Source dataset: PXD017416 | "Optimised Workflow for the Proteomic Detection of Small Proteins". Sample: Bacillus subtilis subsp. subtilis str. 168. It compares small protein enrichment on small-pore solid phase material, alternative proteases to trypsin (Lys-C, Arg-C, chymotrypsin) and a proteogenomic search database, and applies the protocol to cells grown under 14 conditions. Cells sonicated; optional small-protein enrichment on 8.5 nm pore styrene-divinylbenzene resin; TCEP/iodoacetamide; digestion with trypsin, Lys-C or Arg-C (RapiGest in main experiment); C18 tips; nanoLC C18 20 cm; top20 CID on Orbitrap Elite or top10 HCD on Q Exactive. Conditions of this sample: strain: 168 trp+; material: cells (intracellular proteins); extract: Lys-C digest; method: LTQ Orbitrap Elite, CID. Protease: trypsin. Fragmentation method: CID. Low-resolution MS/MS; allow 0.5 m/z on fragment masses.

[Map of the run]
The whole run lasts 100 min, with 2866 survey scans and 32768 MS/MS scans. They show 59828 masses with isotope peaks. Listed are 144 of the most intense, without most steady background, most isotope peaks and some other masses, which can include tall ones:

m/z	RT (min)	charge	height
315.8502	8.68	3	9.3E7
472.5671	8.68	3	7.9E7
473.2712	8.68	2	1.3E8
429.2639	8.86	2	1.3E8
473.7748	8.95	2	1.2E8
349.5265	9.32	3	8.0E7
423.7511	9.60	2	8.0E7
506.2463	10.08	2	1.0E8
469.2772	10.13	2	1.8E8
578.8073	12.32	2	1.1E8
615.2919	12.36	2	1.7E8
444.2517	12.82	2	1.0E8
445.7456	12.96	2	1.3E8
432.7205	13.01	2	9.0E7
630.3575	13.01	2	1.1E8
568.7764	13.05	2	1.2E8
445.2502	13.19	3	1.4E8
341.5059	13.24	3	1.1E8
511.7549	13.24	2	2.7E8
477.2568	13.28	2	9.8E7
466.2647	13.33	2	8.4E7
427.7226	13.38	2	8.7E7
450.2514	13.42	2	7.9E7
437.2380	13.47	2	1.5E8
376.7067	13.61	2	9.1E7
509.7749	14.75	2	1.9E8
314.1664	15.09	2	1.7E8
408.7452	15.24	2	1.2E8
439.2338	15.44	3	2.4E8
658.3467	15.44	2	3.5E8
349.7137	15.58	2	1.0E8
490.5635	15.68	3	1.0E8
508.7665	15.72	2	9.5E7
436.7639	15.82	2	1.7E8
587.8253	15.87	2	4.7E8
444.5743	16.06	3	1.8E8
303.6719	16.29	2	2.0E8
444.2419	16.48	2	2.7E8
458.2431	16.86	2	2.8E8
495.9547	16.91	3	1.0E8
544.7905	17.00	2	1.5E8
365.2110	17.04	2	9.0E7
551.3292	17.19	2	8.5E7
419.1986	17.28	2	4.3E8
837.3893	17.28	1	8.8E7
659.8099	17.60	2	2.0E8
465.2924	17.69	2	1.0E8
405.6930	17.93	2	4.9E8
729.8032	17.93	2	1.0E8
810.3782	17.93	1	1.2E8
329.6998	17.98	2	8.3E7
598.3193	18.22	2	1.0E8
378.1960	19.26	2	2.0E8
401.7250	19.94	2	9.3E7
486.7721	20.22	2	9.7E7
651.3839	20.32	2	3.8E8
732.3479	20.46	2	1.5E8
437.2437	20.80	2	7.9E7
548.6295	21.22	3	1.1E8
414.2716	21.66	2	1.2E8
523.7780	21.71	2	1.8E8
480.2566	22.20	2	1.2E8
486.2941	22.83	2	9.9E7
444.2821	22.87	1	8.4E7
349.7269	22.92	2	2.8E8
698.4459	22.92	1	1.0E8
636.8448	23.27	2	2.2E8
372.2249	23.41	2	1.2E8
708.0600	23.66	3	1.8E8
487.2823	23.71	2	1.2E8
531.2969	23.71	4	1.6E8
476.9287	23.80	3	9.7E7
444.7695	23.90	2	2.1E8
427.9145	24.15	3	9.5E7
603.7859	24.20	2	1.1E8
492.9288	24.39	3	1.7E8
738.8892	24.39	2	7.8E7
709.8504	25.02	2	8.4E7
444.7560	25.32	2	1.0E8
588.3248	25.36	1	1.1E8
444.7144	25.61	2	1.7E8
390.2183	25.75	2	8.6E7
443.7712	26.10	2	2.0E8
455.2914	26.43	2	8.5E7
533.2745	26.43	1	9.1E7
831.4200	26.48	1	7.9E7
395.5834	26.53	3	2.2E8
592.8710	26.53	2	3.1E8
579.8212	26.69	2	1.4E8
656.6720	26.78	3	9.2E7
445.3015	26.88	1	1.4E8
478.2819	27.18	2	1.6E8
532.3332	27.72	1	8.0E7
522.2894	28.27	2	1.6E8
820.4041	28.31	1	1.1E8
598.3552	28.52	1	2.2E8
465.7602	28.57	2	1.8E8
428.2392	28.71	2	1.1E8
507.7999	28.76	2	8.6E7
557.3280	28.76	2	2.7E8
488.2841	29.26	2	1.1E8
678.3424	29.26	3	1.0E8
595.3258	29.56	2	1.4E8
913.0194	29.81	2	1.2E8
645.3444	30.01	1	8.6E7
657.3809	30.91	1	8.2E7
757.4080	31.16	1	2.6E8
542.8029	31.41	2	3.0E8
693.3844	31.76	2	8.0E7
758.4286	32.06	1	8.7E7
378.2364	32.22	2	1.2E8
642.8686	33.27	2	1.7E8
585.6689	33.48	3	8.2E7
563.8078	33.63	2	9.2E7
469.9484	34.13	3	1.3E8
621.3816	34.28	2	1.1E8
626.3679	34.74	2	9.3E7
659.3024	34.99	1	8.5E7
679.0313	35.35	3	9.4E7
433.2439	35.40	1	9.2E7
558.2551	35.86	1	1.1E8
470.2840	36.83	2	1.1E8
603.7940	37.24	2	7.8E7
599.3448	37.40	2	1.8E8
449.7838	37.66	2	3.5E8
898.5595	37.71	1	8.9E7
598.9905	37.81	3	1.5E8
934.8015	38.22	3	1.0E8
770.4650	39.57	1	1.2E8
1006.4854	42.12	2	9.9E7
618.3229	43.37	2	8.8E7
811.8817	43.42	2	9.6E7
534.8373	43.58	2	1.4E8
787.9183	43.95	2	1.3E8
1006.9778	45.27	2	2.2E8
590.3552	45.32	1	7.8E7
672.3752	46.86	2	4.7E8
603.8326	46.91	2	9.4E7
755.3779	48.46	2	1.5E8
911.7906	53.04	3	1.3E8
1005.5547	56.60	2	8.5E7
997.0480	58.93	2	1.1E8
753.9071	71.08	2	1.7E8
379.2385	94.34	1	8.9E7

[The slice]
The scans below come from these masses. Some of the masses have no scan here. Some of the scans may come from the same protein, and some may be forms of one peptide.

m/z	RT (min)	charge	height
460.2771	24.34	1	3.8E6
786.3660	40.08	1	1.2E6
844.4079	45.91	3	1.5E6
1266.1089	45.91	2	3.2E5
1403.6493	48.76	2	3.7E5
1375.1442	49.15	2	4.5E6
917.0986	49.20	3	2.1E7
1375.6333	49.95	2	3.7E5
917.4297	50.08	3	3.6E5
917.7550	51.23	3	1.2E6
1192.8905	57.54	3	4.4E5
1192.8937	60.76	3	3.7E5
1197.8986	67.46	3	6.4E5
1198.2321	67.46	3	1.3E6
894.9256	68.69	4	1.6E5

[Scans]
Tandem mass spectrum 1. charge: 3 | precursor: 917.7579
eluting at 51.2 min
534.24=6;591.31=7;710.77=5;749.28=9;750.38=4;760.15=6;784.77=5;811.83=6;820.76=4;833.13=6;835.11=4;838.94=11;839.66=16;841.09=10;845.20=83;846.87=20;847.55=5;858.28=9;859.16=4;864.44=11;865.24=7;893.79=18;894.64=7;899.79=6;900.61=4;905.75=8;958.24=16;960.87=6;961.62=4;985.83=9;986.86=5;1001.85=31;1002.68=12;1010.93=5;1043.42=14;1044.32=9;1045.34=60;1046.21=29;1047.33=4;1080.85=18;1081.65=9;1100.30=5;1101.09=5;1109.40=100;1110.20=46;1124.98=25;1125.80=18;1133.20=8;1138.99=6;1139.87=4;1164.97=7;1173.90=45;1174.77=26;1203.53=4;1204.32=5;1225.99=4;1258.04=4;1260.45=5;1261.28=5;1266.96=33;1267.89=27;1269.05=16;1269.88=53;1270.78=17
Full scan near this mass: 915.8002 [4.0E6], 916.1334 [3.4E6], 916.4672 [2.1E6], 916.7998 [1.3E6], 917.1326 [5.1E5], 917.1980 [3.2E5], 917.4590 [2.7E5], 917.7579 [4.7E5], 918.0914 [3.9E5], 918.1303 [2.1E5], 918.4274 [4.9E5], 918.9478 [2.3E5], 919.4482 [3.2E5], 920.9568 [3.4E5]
Putative peptide: SMWEGASSEAFADQ[+0.9840]YEQ[+0.9840]LKPSFIK
Probability correct: 85%
Fragment assignments:
- 534.24: b(4)+
- 749.28: b(7)+ or y(12)++
- 845.20: y(22)+++
- 858.28: y(14)++
- 893.79: y(15)++
- 961.62: y(8)+
- 1001.85: y(17)++
- 1045.34: y(18)++
- 1080.85: b(19)++ or y(19)++
- 1109.40: y(20)++
- 1173.90: y(21)++
- 1266.96: y(22)++

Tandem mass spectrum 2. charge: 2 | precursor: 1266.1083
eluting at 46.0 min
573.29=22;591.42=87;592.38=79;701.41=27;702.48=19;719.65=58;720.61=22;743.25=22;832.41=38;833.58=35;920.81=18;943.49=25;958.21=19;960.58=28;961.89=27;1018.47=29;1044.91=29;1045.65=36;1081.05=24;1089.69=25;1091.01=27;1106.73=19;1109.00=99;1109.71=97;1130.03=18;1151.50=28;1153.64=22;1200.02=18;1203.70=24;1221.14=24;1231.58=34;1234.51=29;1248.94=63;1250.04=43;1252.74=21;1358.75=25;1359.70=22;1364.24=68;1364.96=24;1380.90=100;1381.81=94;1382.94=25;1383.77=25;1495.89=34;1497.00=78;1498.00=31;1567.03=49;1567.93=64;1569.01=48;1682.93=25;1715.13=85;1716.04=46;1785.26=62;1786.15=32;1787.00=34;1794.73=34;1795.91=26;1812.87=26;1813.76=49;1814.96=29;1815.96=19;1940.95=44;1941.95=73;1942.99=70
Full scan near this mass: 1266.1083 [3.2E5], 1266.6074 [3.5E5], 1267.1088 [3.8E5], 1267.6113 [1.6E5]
Putative peptide: WEGASSEAFADQYEQLKPSFIK
Probability correct: 99%
Fragment assignments:
- 591.42: y(5)+
- 719.65: y(6)+
- 720.61: y(6)+ isotope
- 832.41: y(7)+
- 960.58: y(8)+
- 1018.47: b(10)-H2O+
- 1044.91: y(18)++
- 1089.69: y(9)+
- 1109.00: y(20)++
- 1151.50: b(11)+
- 1252.74: y(10)+
- 1380.90: y(11)+
- 1381.81: y(11)+ isotope
- 1495.89: y(12)+
- 1567.03: y(13)+
- 1682.93: b(15)-NH3+
- 1785.26: y(15)+
- 1786.15: y(15)+ isotope
- 1812.87: b(16)+
- 1940.95: b(17)+

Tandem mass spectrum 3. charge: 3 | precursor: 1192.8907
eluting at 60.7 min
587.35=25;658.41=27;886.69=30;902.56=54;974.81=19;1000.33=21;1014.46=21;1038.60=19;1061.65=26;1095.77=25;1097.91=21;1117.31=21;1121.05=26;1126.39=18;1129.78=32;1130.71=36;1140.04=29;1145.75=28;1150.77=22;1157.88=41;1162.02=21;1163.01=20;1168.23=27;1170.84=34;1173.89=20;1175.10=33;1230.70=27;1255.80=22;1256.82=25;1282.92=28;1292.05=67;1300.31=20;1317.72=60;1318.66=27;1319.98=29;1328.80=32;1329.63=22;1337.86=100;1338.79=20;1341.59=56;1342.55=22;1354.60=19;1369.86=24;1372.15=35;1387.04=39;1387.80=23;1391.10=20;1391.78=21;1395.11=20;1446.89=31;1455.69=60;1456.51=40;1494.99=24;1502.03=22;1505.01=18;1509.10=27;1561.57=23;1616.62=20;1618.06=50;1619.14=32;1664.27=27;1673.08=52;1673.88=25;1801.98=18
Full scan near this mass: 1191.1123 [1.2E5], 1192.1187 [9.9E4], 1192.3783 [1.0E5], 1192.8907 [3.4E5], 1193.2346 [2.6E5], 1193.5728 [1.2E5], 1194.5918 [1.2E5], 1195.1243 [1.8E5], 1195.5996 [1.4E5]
Putative peptide: MSDLLQDVN[+0.9840]QQLDQTAN[+0.9840]TLESTDQDIANQIRG
Probability correct: 25%
Alternatives: MSDLLQDVNQ[+0.9840]QLDQTAN[+0.9840]TLESTDQDIANQIRG (confidence 20%); MSDLLQDVNQQ[+0.9840]LDQTAN[+0.9840]TLESTDQDIANQIRG (confidence 15%); MSDLLQ[+0.9840]DVNQQLDQTAN[+0.9840]TLESTDQDIANQIRG (confidence 5%)
The site of the modification is ambiguous.
Fragment assignments under the best match:
- 587.35: y(5)+
- 658.41: y(6)+
- 886.69: y(8)+
- 902.56: b(8)+
- 974.81: y(18)++
- 1038.60: y(19)++
- 1129.78: y(10)+
- 1130.71: b(20)++
- 1145.75: b(10)+
- 1230.70: y(11)+
- 1255.80: b(11)-H2O+
- 1256.82: b(11)-NH3+
- 1317.72: y(12)+
- 1318.66: y(12)+ isotope
- 1369.86: b(12)-NH3+
- 1387.04: b(12)+
- 1446.89: y(13)+
- 1502.03: b(13)+
- 1801.98: b(16)+

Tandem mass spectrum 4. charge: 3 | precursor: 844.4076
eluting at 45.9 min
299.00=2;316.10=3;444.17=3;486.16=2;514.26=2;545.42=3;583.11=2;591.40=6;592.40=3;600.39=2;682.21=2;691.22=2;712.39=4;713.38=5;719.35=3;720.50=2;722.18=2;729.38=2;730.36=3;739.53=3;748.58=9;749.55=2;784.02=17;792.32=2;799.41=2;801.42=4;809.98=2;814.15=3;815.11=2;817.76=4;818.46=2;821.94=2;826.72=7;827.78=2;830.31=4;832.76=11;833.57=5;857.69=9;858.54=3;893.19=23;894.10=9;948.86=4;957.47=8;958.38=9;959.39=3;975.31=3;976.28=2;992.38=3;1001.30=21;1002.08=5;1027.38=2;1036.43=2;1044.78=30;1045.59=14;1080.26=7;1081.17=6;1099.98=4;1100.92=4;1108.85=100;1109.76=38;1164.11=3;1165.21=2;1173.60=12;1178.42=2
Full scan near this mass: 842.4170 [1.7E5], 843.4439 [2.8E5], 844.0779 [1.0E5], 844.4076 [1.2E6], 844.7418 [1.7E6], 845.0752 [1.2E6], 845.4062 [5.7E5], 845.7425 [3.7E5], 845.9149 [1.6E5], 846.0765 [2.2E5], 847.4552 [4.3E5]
Same neutral mass as scan 2, in a different charge state and at about the same time. Shared peaks include scan 2's y(5)+, y(7)+, y(18)++ and y(20)++.
Putative peptide: WEGASSEAFADQYEQLKPSFIK
Probability correct: 99%
Fragment assignments:
- 316.10: b(2)+
- 444.17: b(4)+
- 591.40: y(5)+
- 748.58: y(12)++
- 784.02: y(13)++
- 818.46: b(8)+
- 832.76: y(7)+
- 833.57: y(7)+ isotope
- 857.69: y(14)++
- 893.19: y(15)++
- 957.47: y(16)++
- 1001.30: y(17)++
- 1036.43: b(10)+
- 1044.78: y(18)++
- 1080.26: y(19)++
- 1108.85: y(20)++

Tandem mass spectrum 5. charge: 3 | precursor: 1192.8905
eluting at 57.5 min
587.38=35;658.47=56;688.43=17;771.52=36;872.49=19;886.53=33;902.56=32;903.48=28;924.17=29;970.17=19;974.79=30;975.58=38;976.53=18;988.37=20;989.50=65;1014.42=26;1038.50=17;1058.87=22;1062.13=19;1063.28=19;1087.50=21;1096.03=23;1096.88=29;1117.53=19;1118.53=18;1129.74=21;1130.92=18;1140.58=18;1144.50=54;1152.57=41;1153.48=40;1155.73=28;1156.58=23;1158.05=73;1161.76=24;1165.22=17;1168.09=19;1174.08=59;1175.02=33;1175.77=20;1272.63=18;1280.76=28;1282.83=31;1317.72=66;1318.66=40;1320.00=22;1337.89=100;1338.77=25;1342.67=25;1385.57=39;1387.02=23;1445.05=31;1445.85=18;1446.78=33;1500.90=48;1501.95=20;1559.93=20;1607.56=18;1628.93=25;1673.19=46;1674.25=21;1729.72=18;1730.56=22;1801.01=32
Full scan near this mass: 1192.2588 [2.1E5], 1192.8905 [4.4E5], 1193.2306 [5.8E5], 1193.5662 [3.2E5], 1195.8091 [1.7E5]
Putative peptide: MSDLLQDVNQQ[+0.9840]LDQTAN[+0.9840]TLESTDQDIANQIRG
Probability correct: 30%
Alternatives: MSDLLQDVNQQLDQTAN[+0.9840]TLESTDQDIANQIRG selected as M+1 (confidence 20%); MSDLLQDVN[+0.9840]QQLDQTAN[+0.9840]TLESTDQDIANQIRG (confidence 10%); MSDLLQDVNQ[+0.9840]QLDQTAN[+0.9840]TLESTDQDIANQIRG (confidence 10%)
Fragment assignments under the best match:
- 587.38: y(5)+
- 658.47: y(6)+
- 688.43: b(6)+
- 771.52: y(7)+
- 886.53: y(8)+
- 902.56: b(8)+
- 924.17: y(17)++
- 974.79: y(18)++
- 1038.50: y(19)++
- 1096.03: y(20)++
- 1129.74: y(10)+
- 1130.92: y(10)+ isotope
- 1144.50: b(10)+
- 1152.57: y(21)++
- 1165.22: b(21)-H2O++
- 1174.08: b(21)++
- 1317.72: y(12)+
- 1318.66: y(12)+ isotope
- 1445.05: y(26)++
- 1446.78: y(13)+
- 1559.93: y(14)+
- 1673.19: b(30)++

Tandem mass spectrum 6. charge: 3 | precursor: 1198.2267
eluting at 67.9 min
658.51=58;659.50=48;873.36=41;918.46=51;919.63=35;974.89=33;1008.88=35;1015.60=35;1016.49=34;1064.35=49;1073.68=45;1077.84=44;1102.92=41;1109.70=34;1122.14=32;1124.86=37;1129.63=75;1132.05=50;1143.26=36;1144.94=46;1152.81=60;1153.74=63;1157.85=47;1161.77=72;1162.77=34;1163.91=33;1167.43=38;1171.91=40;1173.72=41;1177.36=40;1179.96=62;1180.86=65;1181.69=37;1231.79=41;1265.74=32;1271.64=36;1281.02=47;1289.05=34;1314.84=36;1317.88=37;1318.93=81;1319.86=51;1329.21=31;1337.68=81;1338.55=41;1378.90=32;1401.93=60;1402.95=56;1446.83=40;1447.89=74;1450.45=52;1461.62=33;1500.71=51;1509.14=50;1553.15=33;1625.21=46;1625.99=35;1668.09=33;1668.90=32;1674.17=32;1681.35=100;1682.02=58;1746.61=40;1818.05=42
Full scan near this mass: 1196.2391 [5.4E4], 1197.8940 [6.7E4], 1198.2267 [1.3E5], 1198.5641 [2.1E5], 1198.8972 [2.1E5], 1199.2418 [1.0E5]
Putative peptide: M[+15.9949]SDLLQDVNQQLDQTANTLESTDQ[+0.9840]DIANQIRG selected as M+1
Probability correct: 15%
Alternatives: M[+15.9949]SDLLQDVNQQLDQTAN[+0.9840]TLESTDQ[+0.9840]DIANQIRG (confidence 15%); M[+15.9949]SDLLQDVNQQLDQTAN[+0.9840]TLESTDQDIAN[+0.9840]QIRG (confidence 10%); M[+15.9949]SDLLQDVNQQLDQTAN[+0.9840]TLESTDQDIANQ[+0.9840]IRG (confidence 10%)
Fragment assignments under the best match:
- 658.51: y(6)+
- 918.46: b(8)+
- 919.63: b(8)+ isotope
- 974.89: y(18)++
- 1015.60: y(9)+
- 1152.81: y(21)++
- 1231.79: y(11)+
- 1281.02: y(23)++
- 1318.93: y(12)+
- 1319.86: y(12)+ isotope
- 1337.68: y(24)++
- 1401.93: b(12)+
- 1402.95: b(12)+ isotope
- 1447.89: y(13)+
- 1509.14: y(27)++

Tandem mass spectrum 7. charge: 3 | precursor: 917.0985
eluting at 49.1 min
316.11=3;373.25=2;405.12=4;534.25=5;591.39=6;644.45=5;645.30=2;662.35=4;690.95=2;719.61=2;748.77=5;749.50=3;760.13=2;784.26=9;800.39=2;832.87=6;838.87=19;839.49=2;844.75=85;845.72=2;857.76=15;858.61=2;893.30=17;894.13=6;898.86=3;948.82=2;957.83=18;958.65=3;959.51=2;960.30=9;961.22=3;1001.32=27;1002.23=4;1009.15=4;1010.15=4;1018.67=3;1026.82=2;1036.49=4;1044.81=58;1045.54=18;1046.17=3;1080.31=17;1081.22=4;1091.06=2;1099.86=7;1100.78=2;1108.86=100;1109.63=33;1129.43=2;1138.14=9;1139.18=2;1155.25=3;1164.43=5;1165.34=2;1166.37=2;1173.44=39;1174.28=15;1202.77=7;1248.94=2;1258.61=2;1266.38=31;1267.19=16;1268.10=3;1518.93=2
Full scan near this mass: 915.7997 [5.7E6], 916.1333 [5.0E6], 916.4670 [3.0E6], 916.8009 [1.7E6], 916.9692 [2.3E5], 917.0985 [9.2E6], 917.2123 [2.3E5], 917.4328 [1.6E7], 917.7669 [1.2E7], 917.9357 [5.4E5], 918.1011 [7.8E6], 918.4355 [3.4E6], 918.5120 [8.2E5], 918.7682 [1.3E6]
Compared with scan 1, the neutral mass is about 1.98 Da lighter. Recurring here: scan 1's b(4)+, y(15)++, y(21)++ and y(22)+++.
Putative peptide: SMWEGASSEAFADQYEQLKPSFIK
Probability correct: 99%
Fragment assignments:
- 405.12: b(3)+
- 534.25: b(4)+
- 662.35: b(6)+
- 748.77: y(12)++
- 784.26: y(13)++
- 838.87: y(22)-H2O+++ or y(22)-NH3+++
- 844.75: y(22)+++
- 857.76: y(14)++
- 893.30: y(15)++
- 957.83: y(16)++
- 960.30: y(8)+
- 961.22: y(8)+ isotope
- 1001.32: y(17)++
- 1036.49: b(10)+
- 1044.81: y(18)++
- 1080.31: y(19)++ or b(19)++
- 1108.86: y(20)++
- 1173.44: y(21)++
- 1266.38: y(22)++

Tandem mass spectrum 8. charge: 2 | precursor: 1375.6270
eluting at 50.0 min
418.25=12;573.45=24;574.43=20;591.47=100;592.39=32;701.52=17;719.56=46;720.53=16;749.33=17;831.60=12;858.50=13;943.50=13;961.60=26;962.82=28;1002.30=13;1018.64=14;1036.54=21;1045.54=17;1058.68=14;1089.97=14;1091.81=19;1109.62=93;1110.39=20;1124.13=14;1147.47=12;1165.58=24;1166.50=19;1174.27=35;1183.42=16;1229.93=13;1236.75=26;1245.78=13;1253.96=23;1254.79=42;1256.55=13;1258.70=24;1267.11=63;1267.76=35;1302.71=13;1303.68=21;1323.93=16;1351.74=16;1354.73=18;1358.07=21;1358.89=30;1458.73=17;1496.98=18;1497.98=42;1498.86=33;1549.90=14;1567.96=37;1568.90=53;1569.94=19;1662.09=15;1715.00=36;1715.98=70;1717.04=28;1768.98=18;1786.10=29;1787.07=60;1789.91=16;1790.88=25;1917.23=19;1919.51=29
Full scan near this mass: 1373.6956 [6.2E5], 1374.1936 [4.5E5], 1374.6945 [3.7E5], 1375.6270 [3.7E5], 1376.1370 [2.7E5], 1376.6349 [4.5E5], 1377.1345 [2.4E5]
Compared with scan 2, this peptide measures about 219.04 Da heavier. Recurring here: scan 2's y(6)+. Shifted by that mass: scan 2's y(12)+ to 1715.00 (y(14)+ here), y(13)+ to 1786.10 (y(15)+ here).
Putative peptide: SMWEGASSEAFADQYEQ[+0.9840]LKPSFIK
Probability correct: 55%
Alternatives: SMWEGASSEAFADQ[+0.9840]YEQLKPSFIK (confidence 20%)
The site of the modification is ambiguous.
Fragment assignments under the best match:
- 573.45: b(5)-H2O+ or y(5)-H2O+
- 591.47: y(5)+ or b(5)+
- 701.52: y(6)-H2O+
- 719.56: y(6)+
- 720.53: y(6)+ isotope
- 749.33: b(7)+
- 961.60: y(8)+
- 1018.64: b(10)-H2O+
- 1036.54: b(10)+
- 1165.58: b(11)-H2O+
- 1166.50: b(11)-H2O+ isotope
- 1183.42: b(11)+
- 1236.75: y(10)-NH3+ or b(12)-H2O+
- 1253.96: y(10)+
- 1254.79: b(12)+
- 1302.71: b(23)++
- 1351.74: b(13)-H2O+
- 1496.98: y(12)+
- 1497.98: b(14)+
- 1498.86: b(14)+ isotope
- 1549.90: y(13)-H2O+
- 1567.96: y(13)+
- 1715.00: y(14)+
- 1768.98: y(15)-NH3+
- 1786.10: y(15)+
- 1789.91: b(16)+

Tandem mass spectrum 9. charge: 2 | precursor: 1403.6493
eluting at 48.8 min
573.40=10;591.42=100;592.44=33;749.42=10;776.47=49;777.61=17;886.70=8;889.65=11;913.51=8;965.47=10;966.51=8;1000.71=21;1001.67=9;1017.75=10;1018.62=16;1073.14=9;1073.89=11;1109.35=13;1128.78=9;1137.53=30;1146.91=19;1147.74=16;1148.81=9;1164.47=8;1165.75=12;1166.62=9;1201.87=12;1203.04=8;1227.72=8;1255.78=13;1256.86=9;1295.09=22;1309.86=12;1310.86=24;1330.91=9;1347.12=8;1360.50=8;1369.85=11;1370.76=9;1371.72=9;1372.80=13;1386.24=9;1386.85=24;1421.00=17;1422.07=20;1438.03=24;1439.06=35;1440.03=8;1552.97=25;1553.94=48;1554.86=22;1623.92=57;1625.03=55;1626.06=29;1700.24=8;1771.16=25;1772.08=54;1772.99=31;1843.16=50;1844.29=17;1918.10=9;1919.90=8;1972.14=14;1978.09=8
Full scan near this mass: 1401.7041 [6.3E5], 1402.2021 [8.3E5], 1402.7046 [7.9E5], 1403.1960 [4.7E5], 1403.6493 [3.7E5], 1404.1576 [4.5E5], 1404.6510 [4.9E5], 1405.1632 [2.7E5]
Compared with scan 7, this peptide measures about 57.01 Da heavier. Moved by the same mass, divided by the ion's charge: scan 7's y(8)+ to 1017.75, y(18)++ to 1073.14, y(20)++ to 1137.53, y(21)++ to 1201.87, y(22)++ to 1295.09.
Putative peptide: SMWEGASSEAFADQYEQLK[+57.0215]PSFIK
Probability correct: 75%
Fragment assignments:
- 573.40: b(5)-H2O+
- 591.42: b(5)+ or y(5)+
- 749.42: b(7)+
- 776.47: y(6)+
- 777.61: y(6)+ isotope
- 889.65: y(7)+
- 965.47: b(9)+
- 966.51: b(9)+ isotope
- 1000.71: y(8)-NH3+
- 1001.67: y(8)-NH3+ isotope
- 1017.75: y(8)+
- 1018.62: b(10)-H2O+
- 1073.14: y(18)++
- 1137.53: y(20)++
- 1146.91: y(9)+
- 1147.74: y(9)+ isotope
- 1165.75: b(11)-H2O+
- 1166.62: b(11)-H2O+ isotope
- 1201.87: y(21)++
- 1295.09: y(22)++
- 1309.86: y(10)+
- 1330.91: b(23)++
- 1360.50: y(23)++
- 1369.85: b(13)+
- 1370.76: b(13)+ isotope
- 1421.00: y(11)-NH3+
- 1438.03: y(11)+
- 1552.97: y(12)+
- 1623.92: y(13)+
- 1625.03: y(13)+ isotope
- 1771.16: y(14)+
- 1918.10: b(17)+

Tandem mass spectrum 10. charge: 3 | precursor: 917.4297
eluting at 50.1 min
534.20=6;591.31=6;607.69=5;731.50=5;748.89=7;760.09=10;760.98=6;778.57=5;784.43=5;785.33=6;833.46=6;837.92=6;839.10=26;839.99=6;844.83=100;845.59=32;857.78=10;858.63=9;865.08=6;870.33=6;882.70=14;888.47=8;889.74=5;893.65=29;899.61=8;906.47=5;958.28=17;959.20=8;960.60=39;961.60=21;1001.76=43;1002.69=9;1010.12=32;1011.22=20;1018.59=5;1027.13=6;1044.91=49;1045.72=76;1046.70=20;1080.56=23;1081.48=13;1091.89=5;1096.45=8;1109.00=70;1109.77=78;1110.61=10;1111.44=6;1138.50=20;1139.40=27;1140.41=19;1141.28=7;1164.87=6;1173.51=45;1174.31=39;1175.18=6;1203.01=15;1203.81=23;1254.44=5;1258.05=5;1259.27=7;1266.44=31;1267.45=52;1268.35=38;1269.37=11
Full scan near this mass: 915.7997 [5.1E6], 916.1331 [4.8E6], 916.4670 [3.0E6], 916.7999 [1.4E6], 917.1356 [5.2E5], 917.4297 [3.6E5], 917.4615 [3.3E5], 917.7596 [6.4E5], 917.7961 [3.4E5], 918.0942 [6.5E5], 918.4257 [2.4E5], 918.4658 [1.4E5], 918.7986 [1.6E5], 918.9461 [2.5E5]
Compared with scan 1, the neutral mass is about 0.98 Da lighter. Recurring here: scan 1's b(4)+, y(14)++, y(15)++, y(17)++, y(18)++, y(20)++, y(21)++ and y(22)+++.
Putative peptide: SMWEGASSEAFADQYEQ[+0.9840]LKPSFIK
Probability correct: 55%
Alternatives: SMWEGASSEAFADQ[+0.9840]YEQLKPSFIK (confidence 35%)
The site of the modification is ambiguous.
Fragment assignments under the best match:
- 534.20: b(4)+
- 748.89: y(12)++
- 784.43: y(13)++
- 844.83: y(22)+++
- 857.78: y(14)++
- 888.47: y(23)+++
- 893.65: y(15)++
- 958.28: y(16)++
- 1001.76: y(17)++
- 1044.91: y(18)++
- 1080.56: y(19)++ or b(19)++
- 1109.00: y(20)++
- 1173.51: y(21)++
- 1254.44: b(12)+
- 1266.44: y(22)++

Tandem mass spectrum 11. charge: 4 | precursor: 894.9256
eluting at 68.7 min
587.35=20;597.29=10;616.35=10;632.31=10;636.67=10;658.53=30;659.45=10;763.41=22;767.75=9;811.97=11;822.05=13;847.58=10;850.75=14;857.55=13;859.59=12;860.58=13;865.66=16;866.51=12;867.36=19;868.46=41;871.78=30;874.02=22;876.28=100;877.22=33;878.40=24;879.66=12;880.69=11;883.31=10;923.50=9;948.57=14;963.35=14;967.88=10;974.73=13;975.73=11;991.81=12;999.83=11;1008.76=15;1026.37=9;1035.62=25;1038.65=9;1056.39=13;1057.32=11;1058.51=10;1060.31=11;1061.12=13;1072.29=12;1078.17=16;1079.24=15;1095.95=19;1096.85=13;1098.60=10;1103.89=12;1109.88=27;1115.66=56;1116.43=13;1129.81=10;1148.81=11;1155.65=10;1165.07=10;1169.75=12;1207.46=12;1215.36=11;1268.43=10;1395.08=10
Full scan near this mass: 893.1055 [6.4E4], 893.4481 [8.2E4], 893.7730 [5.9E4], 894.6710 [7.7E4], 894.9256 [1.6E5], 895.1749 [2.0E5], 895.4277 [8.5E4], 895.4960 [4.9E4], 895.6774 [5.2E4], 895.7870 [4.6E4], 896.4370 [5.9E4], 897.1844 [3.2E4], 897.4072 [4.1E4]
Putative peptide: MSDLLQDVNQQLDQ[+0.9840]TANTLESTDQDIANQIRG selected as M+1
Probability correct: 35%
Alternatives: MSDLLQDVNQQLDQTANTLESTDQ[+0.9840]DIANQIRG selected as M+1 (confidence 25%)
Fragment assignments under the best match:
- 587.35: y(5)+
- 658.53: y(6)+
- 659.45: y(6)+ isotope
- 868.46: y(8)-H2O+
- 923.50: y(17)++
- 1038.65: y(19)++
- 1095.95: y(20)++

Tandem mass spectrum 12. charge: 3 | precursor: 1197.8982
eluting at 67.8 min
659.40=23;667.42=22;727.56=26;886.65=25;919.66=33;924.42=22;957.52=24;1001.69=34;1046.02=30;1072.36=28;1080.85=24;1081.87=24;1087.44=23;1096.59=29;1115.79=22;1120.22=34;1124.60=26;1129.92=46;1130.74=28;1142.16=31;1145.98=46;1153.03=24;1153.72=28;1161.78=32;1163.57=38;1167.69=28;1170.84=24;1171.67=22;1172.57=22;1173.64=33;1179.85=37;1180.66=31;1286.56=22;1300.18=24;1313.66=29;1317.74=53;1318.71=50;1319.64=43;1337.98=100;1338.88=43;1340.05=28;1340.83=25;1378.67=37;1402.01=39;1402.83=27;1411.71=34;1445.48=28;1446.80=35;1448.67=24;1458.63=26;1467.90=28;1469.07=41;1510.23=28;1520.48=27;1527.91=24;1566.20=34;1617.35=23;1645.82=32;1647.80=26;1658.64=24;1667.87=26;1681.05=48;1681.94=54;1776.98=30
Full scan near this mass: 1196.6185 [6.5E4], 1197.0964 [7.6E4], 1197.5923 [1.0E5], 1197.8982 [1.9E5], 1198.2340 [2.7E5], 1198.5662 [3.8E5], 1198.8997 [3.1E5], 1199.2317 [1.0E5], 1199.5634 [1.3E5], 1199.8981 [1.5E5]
Putative peptide: M[+15.9949]SDLLQDVN[+0.9840]QQLDQTANTLESTDQDIANQIRG
Probability correct: 15%
Alternatives: M[+15.9949]SDLLQDVNQ[+0.9840]QLDQTANTLESTDQDIANQIRG (confidence 15%); M[+15.9949]SDLLQDVNQQLDQTAN[+0.9840]TLESTDQDIANQIRG (confidence 15%); M[+15.9949]SDLLQDVNQQLDQ[+0.9840]TANTLESTDQDIANQIRG (confidence 10%)
The site of the modification is ambiguous.
Fragment assignments under the best match:
- 659.40: y(12)++
- 886.65: y(8)+
- 957.52: b(17)-H2O++
- 1317.74: y(12)+
- 1318.71: y(12)+ isotope
- 1337.98: y(24)++
- 1446.80: y(13)+
- 1467.90: b(26)++
- 1645.82: b(14)+
- 1681.05: b(30)++

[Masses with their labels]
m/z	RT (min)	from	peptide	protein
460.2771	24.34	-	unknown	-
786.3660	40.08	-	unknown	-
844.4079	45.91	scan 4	WEGASSEAFADQYEQLKPSFIK	yukE
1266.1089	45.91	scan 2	WEGASSEAFADQYEQLKPSFIK	yukE
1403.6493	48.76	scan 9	SMWEGASSEAFADQYEQLK[+57.0215]PSFIK (uncertain)	yukE, if the peptide is right
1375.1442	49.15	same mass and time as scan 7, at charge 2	SMWEGASSEAFADQYEQLKPSFIK	yukE
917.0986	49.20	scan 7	SMWEGASSEAFADQYEQLKPSFIK	yukE
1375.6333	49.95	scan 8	SMWEGASSEAFADQYEQ[+0.9840]LKPSFIK (uncertain)	yukE, if the peptide is right
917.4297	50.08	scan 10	SMWEGASSEAFADQYEQ[+0.9840]LKPSFIK (site uncertain)	yukE
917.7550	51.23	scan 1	SMWEGASSEAFADQ[+0.9840]YEQ[+0.9840]LKPSFIK	yukE
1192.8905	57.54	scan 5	MSDLLQDVNQQ[+0.9840]LDQTAN[+0.9840]TLESTDQDIANQIRG (only a guess)	yukE, if the peptide is right
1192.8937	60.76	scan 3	MSDLLQDVN[+0.9840]QQLDQTAN[+0.9840]TLESTDQDIANQIRG (only a guess)	yukE, if the peptide is right
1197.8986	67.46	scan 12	M[+15.9949]SDLLQDVN[+0.9840]QQLDQTANTLESTDQDIANQIRG (only a guess)	yukE, if the peptide is right
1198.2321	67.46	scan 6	M[+15.9949]SDLLQDVNQQLDQTANTLESTDQ[+0.9840]DIANQIRG selected as M+1 (only a guess)	yukE, if the peptide is right
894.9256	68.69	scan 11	MSDLLQDVNQQLDQ[+0.9840]TANTLESTDQDIANQIRG selected as M+1 (only a guess)	yukE, if the peptide is right

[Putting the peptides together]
- Scans 1, 2, 4, 7 and 10: 2 peptides of Protein YukE (yukE, C0SP85). These scans cover residues 42-65 of its 97 residues. Scans 3, 5, 6, 8, 9, 11 and 12 may belong here too.